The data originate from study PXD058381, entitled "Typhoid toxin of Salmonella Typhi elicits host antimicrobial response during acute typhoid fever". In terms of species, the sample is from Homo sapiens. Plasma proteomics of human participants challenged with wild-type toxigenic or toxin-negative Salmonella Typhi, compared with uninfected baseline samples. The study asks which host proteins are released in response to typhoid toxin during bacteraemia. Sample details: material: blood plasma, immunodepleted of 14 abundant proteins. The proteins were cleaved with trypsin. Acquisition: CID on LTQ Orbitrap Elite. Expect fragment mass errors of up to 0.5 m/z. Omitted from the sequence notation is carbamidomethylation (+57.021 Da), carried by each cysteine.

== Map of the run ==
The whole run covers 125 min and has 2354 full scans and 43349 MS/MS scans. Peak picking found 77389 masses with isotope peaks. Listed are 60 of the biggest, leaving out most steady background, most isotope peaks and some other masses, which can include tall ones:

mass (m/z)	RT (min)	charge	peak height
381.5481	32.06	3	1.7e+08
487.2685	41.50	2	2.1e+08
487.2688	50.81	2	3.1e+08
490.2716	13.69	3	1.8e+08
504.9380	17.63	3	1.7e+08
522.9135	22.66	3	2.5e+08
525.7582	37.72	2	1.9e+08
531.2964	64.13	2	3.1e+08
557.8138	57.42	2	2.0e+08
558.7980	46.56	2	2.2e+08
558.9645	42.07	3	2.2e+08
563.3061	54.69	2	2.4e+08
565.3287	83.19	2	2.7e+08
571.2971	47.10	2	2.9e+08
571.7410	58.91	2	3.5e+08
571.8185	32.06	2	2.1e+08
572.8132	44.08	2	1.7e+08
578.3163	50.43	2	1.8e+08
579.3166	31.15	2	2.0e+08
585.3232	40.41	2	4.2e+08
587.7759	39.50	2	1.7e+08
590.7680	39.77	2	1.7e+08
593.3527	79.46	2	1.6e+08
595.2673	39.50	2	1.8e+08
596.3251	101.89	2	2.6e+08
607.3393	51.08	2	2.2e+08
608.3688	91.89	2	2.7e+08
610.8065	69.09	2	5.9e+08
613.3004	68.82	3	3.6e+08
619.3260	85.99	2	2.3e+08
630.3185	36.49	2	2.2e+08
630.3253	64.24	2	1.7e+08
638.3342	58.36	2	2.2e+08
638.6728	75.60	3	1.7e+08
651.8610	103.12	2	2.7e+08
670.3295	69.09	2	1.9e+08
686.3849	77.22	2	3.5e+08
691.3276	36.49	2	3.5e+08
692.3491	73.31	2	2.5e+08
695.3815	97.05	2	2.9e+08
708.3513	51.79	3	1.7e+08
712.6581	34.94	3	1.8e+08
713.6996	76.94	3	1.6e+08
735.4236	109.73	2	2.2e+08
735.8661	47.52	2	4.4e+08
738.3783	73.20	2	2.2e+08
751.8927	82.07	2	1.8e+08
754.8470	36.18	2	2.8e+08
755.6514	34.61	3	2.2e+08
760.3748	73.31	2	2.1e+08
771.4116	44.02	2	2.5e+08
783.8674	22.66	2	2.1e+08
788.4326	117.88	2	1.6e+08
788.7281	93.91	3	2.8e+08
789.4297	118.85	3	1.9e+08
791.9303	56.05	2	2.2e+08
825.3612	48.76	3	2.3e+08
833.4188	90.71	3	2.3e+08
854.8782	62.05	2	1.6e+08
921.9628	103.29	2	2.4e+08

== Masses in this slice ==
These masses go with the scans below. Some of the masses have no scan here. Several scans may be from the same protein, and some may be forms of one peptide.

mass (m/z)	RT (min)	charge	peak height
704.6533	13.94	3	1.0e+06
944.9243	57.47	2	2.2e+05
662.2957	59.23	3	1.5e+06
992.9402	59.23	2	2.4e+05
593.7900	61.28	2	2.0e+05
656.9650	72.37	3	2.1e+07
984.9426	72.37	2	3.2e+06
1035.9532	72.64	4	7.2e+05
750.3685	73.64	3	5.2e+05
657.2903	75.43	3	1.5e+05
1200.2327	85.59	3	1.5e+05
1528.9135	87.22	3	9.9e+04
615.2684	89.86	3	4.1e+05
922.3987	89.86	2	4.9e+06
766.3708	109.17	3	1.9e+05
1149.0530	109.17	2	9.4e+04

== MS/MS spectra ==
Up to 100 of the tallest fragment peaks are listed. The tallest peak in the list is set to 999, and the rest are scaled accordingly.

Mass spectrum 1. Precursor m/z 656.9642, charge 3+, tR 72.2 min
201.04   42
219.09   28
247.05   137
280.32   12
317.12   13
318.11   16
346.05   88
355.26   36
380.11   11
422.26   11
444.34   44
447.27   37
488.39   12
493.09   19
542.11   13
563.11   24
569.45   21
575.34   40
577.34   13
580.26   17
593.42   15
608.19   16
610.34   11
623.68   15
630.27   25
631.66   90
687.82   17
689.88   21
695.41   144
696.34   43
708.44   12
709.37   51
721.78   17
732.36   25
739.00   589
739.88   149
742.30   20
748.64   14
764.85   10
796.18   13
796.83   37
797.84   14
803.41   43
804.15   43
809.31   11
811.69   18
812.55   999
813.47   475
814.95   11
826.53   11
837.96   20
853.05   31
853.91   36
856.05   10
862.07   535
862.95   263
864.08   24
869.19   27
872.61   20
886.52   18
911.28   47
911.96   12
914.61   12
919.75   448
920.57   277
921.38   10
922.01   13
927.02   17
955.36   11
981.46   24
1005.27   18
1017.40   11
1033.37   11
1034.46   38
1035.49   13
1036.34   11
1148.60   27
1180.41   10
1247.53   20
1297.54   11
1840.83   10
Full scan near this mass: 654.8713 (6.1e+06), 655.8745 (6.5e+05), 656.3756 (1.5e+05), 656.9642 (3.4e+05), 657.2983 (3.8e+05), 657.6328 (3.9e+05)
Top hit: MDVFSQNMFCAGHPSLK
Match confidence: 99%
From: Complement C1r subcomponent (C1R, P00736)
Assigned peaks: y4 444.34 | y7 +AGH 709.37 | y7 2+ 355.26 | y11 2+ 631.66 | y12 2+ +Q 695.41 | y13 2+ +S 739.00 | y14 2+ +F 812.55 | y15 2+ +V 862.07 | y16 2+ +D 919.75 | b2 +MD 247.05 | b3 +V 346.05 | y15-H2O 2+ 853.05 | a2 219.09

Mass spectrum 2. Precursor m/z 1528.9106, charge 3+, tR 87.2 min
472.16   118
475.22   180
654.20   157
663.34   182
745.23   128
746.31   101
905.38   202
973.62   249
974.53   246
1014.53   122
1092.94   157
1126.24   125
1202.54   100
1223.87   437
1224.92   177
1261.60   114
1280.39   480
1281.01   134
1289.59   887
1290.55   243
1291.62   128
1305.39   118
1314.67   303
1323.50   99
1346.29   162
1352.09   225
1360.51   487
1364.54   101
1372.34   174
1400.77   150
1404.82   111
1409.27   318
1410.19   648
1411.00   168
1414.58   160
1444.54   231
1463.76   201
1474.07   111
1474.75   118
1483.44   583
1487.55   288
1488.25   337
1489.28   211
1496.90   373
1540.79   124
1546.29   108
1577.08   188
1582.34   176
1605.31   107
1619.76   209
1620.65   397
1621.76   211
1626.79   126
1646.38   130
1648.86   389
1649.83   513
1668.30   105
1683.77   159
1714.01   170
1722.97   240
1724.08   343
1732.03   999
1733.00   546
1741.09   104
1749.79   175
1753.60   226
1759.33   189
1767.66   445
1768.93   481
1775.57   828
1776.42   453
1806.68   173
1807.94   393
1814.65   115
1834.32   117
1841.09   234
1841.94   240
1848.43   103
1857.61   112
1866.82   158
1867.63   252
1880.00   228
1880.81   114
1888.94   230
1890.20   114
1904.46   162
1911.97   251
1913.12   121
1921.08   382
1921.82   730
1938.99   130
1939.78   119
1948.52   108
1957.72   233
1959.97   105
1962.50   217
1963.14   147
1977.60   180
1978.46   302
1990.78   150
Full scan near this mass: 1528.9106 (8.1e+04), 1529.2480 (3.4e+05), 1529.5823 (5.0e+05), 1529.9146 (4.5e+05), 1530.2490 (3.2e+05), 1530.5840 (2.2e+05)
Top hit: (pyro)-QSGSECICMSPEEDCSHHSEDLCVFDTDSNDYFTSPACK
Match confidence: 99%
From: Complement component C6 (C6, P13671)
Assigned peaks: y4 475.22 | y6 +TS 663.34 | y8 +YF 973.62 | y10 +ND 1202.54 | y11 +S 1289.59 | y14 +DTD 1620.65 | y15 +F 1767.66 | y16 +V 1866.82 | y25 2+ 1496.90 | y29 2+ 1732.03 | y30 2+ +S 1775.57 | y31 2+ +M 1841.09 | y32 2+ +C 1921.08 | y32 3+ 1281.01 | b5 472.16 | b7 +CI 745.23 | b8 +C 905.38 | b15 1753.60 | b21 2+ 1223.87 | b22 2+ +L 1280.39 | b25 2+ +CVF 1483.44 | b26 2+ +D 1540.79 | b28 2+ +TD 1648.86 | b31 2+ +SND 1806.68 | y13-H2O or y25-H2O 2+ 1487.55 | b17 or y33 2+ 1977.60 | y11 13C 1290.55 | y14 13C 1621.76

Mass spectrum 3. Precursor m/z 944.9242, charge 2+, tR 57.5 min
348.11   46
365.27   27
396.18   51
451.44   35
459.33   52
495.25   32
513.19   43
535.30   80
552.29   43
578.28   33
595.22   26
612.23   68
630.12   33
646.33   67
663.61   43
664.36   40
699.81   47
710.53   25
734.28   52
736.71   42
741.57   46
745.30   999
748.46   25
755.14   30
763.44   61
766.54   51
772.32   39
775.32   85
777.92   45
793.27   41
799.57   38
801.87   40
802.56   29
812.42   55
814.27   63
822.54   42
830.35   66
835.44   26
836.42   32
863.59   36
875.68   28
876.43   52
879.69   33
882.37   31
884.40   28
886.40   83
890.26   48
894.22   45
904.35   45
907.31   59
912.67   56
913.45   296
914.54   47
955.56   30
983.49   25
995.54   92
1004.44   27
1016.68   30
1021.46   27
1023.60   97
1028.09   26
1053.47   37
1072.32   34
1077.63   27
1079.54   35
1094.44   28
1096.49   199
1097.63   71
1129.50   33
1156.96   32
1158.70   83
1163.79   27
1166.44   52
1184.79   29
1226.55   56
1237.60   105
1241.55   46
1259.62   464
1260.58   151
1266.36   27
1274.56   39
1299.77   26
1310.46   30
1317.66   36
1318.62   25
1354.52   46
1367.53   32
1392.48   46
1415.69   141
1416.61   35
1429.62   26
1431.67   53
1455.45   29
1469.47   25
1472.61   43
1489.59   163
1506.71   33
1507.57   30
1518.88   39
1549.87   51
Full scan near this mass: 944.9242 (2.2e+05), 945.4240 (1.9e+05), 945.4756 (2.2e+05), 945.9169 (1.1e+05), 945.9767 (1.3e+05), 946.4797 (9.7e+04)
Top hit: ESEQGVYTCTAQGIW(diox)K
Match confidence: 90%
From: Complement C1r subcomponent (C1R, P00736)
Assigned peaks: y2 +W(diox)K 365.27 | y4 +GI 535.30 | y7 +TAQ 835.44 | y8 +C 995.54 | y9 +T 1096.49 | y10 +Y 1259.62 | y12 +GV 1415.69 | b7 793.27 | b11 1226.55 | b12 +Q 1354.52 | y5-NH3 646.33 | y9-NH3 1079.54 | y10-H2O 1241.55 | b5-H2O 513.19 | b6-H2O 612.23 | b7-H2O 775.32 | b8-H2O 876.43 | b14-H2O 1506.71 | y9 13C 1097.63 | y10 13C 1260.58 | y12 13C 1416.61 | b14-H2O 13C 1507.57

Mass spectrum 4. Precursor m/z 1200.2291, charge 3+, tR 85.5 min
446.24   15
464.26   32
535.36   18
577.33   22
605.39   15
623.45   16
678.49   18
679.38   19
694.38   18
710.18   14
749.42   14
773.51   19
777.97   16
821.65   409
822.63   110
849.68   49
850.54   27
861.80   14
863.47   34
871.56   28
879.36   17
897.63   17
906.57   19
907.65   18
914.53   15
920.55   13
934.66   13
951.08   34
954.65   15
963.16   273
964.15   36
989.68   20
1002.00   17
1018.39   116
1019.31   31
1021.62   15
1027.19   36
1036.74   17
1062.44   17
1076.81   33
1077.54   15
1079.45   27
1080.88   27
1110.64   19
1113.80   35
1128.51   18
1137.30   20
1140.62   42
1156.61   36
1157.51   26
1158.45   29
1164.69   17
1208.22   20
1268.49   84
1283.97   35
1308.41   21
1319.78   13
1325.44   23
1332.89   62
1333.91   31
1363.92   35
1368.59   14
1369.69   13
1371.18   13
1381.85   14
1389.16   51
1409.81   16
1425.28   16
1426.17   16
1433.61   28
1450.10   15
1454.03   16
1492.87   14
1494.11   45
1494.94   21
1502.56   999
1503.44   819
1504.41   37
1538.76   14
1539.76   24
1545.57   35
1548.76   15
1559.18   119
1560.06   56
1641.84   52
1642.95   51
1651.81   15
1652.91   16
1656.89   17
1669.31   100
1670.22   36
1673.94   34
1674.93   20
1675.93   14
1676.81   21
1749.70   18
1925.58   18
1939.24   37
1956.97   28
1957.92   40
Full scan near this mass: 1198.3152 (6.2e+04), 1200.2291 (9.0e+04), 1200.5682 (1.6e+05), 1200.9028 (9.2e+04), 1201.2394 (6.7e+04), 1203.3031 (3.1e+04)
Top hit: TCGYIPELEYGYVQPSVPPYQ(deam)HGVSVEVNCR
Match confidence: 65%
Other possibilities: TCGYIPELEYGYVQ(deam)PSVPPYQHGVSVEVNCR (20%)
Same sequence; the site is what is uncertain.
From: Complement factor H-related protein 5 (CFHR5, Q9BXR6)
Assigned peaks for the first candidate: y7 863.47 | y10 +HGV 1156.61 | y15 2+ 871.56 | y17 2+ +PS 963.16 | y22 2+ 1268.49 | y26 2+ 1502.56 | y27 2+ +I 1559.18 | y29 2+ +GY 1669.31 | b7 821.65 | b14 1673.94 | b17 +PSV 1956.97 | b4-H2O 464.26 | b5-H2O 577.33 | b7 13C 822.63 | y10 13C 1157.51 | b14 13C 1674.93 | b17 13C 1957.92

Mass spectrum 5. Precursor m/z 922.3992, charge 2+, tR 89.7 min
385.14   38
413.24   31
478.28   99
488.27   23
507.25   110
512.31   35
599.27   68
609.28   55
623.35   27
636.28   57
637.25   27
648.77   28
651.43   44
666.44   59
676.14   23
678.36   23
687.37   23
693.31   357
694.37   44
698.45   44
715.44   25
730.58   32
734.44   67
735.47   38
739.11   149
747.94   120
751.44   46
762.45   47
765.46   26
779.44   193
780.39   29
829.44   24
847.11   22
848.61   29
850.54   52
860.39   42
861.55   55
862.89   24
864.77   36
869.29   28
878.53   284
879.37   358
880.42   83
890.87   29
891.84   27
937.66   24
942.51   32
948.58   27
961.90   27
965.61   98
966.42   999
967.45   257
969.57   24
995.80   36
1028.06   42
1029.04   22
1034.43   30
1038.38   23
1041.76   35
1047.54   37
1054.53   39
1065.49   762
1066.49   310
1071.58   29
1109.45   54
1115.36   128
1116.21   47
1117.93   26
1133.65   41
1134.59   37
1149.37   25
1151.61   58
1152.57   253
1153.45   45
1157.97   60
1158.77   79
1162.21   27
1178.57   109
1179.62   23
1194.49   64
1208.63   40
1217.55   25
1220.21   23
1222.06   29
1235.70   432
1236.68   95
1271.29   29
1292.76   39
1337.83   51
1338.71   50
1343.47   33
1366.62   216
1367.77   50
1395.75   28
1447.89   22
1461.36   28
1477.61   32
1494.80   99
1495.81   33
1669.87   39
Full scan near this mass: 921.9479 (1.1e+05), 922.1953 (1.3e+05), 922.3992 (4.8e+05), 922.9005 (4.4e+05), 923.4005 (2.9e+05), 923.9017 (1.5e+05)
Top hit: WYQMGIVSWGEGCDR
Match confidence: 99%
From: Prothrombin (F2, P00734)
Assigned peaks: y4 507.25 | y5 +E 636.28 | y6 +G 693.31 | y7 +W 879.37 | y8 +S 966.42 | y9 +V 1065.49 | y10 +I 1178.57 | y11 +G 1235.70 | y12 +M 1366.62 | y13 +Q 1494.80 | y13 2+ 747.94 | y14 2+ +Y 829.44 | b3 +WYQ 478.28 | b4 +M 609.28 | b5 +G 666.44 | b6 +I 779.44 | b7 +V 878.53 | b8 +S 965.61 | b9 +W 1151.61 | b10 +G 1208.63 | b14 1669.87 | y9-H2O 1047.54 | y11-H2O 1217.55 | y13-H2O 2+ 739.11 | b6-NH3 762.45 | b7-H2O 860.39 | b9-H2O 1133.65 | a6 751.44 | y5 13C 637.25 | y6 13C 694.37 | b6 13C 780.39 | y7 13C 880.42 | y8 13C 967.45 | y9 13C 1066.49 | y10 13C 1179.62 | y11 13C 1236.68 | y12 13C 1367.77 | y13 13C 1495.81

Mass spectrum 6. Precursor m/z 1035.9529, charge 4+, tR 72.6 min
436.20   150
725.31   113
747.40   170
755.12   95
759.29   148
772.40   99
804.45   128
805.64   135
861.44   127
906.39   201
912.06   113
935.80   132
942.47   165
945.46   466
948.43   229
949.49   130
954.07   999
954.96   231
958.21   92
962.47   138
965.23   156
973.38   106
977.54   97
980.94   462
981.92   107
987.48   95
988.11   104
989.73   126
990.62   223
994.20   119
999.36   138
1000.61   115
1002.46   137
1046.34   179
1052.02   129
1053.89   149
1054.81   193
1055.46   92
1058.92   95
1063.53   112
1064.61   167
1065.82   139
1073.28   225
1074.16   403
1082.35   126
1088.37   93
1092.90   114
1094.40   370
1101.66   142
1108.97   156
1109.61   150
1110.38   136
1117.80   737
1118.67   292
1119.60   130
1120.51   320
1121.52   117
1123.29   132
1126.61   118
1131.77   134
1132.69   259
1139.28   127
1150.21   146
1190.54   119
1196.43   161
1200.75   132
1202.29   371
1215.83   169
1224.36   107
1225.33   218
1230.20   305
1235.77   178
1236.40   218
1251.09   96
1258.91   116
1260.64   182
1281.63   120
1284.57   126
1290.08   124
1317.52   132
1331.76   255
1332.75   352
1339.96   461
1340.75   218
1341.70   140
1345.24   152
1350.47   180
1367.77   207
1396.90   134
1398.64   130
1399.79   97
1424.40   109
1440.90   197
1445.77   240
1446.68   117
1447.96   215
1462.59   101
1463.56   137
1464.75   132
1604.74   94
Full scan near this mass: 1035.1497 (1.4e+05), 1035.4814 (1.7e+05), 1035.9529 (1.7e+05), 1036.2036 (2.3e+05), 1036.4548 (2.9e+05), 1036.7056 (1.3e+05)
Top hit: QLYDHMIDDSMICAGNLQKPGQDTCQGDSGGPLTCEK with an M+1 precursor
Match confidence: 65%
Other possibilities: QLYDHMIDDSMICAGN(deam)LQKPGQDTCQGDSGGPLTCEK (5%); Q(deam)LYDHMIDDSMICAGNLQKPGQDTCQGDSGGPLTCEK (5%); QLYDHMIDDSMICAGNLQ(deam)KPGQDTCQGDSGGPLTCEK (5%)
From: Factor VII-activating protease (HABP2, Q14520)
Assigned peaks for the first candidate: y3 +CEK 436.20 | y6 +PLT 747.40 | y7 +G 804.45 | y8 +G 861.44 | y9 +S 948.43 | y10 +D 1063.53 | y11 +G 1120.51 | y18 2+ 954.07 | y23 2+ 1224.36 | y25 2+ +CA 1339.96 | b12 1462.59 | b17 2+ 989.73 | b19 2+ +QK 1117.80 | b22 2+ +PGQ 1258.91 | b33 3+ 1202.29 | b13-H2O 1604.74 | y9 13C 949.49 | y11 13C 1121.52

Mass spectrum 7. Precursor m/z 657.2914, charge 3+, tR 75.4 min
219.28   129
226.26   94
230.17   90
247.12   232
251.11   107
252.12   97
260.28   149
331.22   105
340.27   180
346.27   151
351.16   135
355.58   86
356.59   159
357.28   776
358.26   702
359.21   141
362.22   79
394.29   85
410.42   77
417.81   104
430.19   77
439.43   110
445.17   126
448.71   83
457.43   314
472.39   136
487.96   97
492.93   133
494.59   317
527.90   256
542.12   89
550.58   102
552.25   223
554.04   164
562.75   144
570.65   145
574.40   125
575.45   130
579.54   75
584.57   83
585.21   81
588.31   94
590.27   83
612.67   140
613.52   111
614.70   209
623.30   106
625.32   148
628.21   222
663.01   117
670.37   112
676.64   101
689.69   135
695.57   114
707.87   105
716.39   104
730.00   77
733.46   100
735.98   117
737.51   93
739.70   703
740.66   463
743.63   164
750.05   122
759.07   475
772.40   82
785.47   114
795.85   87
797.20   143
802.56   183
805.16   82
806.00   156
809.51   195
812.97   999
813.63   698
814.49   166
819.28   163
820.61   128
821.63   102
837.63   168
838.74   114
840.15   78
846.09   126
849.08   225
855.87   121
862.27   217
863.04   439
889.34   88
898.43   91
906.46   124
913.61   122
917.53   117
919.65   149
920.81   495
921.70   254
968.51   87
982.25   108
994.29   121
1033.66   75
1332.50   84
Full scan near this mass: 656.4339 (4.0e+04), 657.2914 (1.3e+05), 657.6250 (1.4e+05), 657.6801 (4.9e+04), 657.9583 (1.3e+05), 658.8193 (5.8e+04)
Compared with scan 1, this peptide measures about 0.98 Da heavier. Recurring here: scan 1's b2, b3 and y14 2+.
Top hit: MDVFSQN(deam)MFCAGHPSLK
Match confidence: 60%
Other possibilities: MDVFSQ(deam)NMFCAGHPSLK (10%)
Same sequence; the site is what is uncertain.
From: Complement C1r subcomponent (C1R, P00736), if the peptide is right
Assigned peaks for the first candidate: y2 +LK 260.28 | y10 2+ 574.40 | y13 2+ +SQN(deam) 739.70 | y14 2+ +F 812.97 | b2 +MD 247.12 | b3 +V 346.27 | b11 1332.50 | b15 2+ 855.87 | b12 2+ or y12 2+ 695.57

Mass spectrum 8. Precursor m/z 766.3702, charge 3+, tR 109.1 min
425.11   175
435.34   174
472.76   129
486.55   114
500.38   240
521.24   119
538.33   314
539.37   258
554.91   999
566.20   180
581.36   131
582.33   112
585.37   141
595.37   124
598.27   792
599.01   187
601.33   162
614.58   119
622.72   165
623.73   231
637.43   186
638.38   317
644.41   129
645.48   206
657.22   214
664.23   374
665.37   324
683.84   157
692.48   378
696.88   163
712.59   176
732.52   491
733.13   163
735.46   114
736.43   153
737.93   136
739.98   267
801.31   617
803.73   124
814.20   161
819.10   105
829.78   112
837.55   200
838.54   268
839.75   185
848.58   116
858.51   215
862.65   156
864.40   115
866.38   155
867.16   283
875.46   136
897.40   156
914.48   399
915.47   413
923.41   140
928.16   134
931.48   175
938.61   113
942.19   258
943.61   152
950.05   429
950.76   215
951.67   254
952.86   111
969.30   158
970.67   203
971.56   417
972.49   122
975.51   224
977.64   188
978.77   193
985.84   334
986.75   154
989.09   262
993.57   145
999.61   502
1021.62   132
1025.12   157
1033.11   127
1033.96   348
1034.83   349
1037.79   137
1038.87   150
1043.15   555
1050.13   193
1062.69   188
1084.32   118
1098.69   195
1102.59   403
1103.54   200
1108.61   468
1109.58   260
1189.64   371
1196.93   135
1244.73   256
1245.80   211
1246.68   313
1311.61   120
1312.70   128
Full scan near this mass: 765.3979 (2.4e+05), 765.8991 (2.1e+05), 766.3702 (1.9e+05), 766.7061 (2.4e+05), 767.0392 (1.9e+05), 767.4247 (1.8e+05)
Top hit: IVEGSDAEIGMSPW(diox)QVMLFR
Match confidence: 90%
From: Prothrombin (F2, P00734)
Assigned peaks: y3 +LFR 435.34 | y5 +VM 665.37 | y8 +PW(diox)Q 1108.61 | y8 2+ 554.91 | y10 2+ +MS 664.23 | y11 2+ +G 692.48 | y16 2+ 950.05 | y17 2+ +G 978.77 | y18 2+ +E 1043.15 | b6 601.33 | b8 +AE 801.31 | b9 +I 914.48 | b10 +G 971.56 | b10 2+ 486.55 | b11 +M 1102.59 | b12 +S 1189.64 | b12 2+ 595.37 | y7-H2O 993.57 | b10 13C 972.49 | b11 13C 1103.54 | y8 13C 1109.58

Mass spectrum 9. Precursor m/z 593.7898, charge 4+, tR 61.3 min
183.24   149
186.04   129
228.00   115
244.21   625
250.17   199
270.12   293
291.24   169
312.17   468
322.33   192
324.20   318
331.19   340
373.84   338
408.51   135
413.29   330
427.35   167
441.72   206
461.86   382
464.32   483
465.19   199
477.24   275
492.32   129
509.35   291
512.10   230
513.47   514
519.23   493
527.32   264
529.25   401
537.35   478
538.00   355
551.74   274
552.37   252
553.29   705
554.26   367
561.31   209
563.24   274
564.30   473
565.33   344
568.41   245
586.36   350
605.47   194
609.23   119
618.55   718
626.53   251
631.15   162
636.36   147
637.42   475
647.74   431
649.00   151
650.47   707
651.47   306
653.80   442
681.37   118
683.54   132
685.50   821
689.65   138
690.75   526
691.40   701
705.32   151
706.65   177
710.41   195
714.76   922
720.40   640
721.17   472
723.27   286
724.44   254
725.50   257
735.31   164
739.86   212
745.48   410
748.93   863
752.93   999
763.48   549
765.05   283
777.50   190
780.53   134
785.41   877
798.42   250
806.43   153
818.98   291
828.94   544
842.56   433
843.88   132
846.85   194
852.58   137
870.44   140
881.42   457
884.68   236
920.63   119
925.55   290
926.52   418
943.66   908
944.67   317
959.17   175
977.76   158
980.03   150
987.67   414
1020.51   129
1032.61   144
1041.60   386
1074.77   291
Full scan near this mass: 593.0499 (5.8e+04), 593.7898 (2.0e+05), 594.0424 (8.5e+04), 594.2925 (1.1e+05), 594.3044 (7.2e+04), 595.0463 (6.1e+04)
Top hit: unknown

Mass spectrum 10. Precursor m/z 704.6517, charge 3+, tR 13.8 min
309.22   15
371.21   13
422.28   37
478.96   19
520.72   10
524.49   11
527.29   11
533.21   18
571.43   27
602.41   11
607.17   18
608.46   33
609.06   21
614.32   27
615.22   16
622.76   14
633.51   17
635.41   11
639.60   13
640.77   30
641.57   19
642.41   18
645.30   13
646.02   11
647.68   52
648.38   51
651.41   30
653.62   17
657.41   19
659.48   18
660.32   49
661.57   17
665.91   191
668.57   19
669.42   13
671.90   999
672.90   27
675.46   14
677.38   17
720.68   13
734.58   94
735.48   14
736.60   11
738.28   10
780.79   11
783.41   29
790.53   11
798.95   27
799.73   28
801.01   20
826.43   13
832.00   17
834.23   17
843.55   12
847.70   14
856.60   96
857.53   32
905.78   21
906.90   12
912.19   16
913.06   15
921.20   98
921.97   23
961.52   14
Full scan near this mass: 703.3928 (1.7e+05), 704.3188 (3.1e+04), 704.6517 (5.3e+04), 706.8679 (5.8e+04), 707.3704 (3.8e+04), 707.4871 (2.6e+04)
Top hit: CSPPETLASTPDSGYSIDSK
Match confidence: 60%
From: Protein furry homolog-like (FRYL, O94915), if the peptide is right
Assigned peaks: b13 2+ 671.90 | y8 or b8 856.60

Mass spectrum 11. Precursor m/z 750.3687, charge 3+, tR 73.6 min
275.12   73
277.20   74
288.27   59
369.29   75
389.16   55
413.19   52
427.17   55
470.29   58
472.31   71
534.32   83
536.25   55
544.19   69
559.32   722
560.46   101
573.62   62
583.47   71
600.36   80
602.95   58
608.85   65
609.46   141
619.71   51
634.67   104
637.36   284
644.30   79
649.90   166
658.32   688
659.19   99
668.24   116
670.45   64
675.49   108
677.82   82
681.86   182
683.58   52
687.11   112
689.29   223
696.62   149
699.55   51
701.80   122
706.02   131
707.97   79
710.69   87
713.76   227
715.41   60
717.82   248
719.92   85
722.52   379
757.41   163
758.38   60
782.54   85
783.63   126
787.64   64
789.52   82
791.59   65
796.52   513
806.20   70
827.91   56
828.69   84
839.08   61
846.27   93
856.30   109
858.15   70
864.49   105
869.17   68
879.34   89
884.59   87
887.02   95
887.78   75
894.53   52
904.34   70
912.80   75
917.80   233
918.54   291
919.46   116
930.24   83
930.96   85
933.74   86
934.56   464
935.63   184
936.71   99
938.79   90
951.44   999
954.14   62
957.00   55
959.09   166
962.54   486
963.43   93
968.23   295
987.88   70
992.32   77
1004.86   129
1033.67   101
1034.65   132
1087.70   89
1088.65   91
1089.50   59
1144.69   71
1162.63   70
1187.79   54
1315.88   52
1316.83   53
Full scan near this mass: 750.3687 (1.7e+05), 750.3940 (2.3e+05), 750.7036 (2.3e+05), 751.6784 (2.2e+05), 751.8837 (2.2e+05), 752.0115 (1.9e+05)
Top hit: not identified

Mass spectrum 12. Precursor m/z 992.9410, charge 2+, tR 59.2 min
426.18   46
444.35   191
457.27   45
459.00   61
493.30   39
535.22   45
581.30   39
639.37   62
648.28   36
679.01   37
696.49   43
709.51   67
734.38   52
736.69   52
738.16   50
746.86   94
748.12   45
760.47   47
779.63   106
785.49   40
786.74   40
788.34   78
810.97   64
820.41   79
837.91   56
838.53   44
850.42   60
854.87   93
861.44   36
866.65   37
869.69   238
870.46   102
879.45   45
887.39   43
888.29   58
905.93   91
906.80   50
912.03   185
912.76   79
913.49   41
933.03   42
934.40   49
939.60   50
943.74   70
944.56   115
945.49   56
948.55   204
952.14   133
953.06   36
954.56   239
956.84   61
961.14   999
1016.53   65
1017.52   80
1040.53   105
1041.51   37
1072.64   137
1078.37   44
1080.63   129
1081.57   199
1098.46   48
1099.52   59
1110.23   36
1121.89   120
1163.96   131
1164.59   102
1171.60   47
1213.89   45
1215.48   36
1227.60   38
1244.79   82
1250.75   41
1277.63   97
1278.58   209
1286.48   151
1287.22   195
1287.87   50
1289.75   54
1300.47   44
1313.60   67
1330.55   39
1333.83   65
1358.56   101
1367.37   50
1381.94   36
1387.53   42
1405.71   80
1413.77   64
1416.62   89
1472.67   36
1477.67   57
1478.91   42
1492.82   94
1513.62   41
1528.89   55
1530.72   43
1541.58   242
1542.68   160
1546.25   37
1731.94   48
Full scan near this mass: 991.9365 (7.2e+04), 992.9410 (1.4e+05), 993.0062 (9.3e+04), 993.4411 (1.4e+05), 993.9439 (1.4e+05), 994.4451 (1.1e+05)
Compared with scan 1, this peptide measures about 16.00 Da heavier. Recurring here: scan 1's y4 and y7. Moved by the same mass, divided by the ion's charge: that scan's y13 2+ to 746.86.
Top hit: MDVFSQNM(ox)FCAGHPSLK
Match confidence: 99%
From: Complement C1r subcomponent (C1R, P00736)
Assigned peaks: y4 444.35 | y5 +H 581.30 | y7 +AG 709.51 | y9 +FC 1016.53 | y11 +NM(ox) 1277.63 | y12 +Q 1405.71 | y13 +S 1492.82 | y13 2+ 746.86 | b4 493.30 | b13 1541.58 | b9-H2O 1098.46 | b9-NH3 1099.52 | b11-NH3 1330.55 | b13 13C 1542.68

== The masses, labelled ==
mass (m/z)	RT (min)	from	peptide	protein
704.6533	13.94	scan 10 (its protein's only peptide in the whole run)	CSPPETLASTPDSGYSIDSK (uncertain)	FRYL, if the peptide is right (rests on one peptide)
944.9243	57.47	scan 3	ESEQGVYTCTAQGIW(diox)K	C1R
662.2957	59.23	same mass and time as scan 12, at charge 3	MDVFSQNM(ox)FCAGHPSLK	C1R
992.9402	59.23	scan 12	MDVFSQNM(ox)FCAGHPSLK	C1R
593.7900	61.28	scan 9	not assigned	-
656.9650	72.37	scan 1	MDVFSQNMFCAGHPSLK	C1R
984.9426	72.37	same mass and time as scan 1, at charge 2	MDVFSQNMFCAGHPSLK	C1R
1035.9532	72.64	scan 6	QLYDHMIDDSMICAGNLQKPGQDTCQGDSGGPLTCEK with an M+1 precursor (modification uncertain)	HABP2
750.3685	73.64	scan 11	not assigned	-
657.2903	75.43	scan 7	MDVFSQN(deam)MFCAGHPSLK (uncertain)	C1R, if the peptide is right
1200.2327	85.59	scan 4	TCGYIPELEYGYVQPSVPPYQ(deam)HGVSVEVNCR (site uncertain)	CFHR5
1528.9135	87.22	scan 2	(pyro)-QSGSECICMSPEEDCSHHSEDLCVFDTDSNDYFTSPACK	C6
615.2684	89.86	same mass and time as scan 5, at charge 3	WYQMGIVSWGEGCDR	F2
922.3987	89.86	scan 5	WYQMGIVSWGEGCDR	F2
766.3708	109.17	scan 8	IVEGSDAEIGMSPW(diox)QVMLFR	F2
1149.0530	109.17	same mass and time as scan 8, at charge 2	IVEGSDAEIGMSPW(diox)QVMLFR	F2

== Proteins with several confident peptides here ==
- Scans 1, 3 and 12: 2 peptides of Complement C1r subcomponent (C1R, P00736). These scans cover residues 421-436 and 630-646 of its 705 residues. Scan 7 may belong here too.
- Scans 5 and 8: 2 peptides of Prothrombin (F2, P00734). These scans cover residues 364-383 and 582-596 of its 622 residues.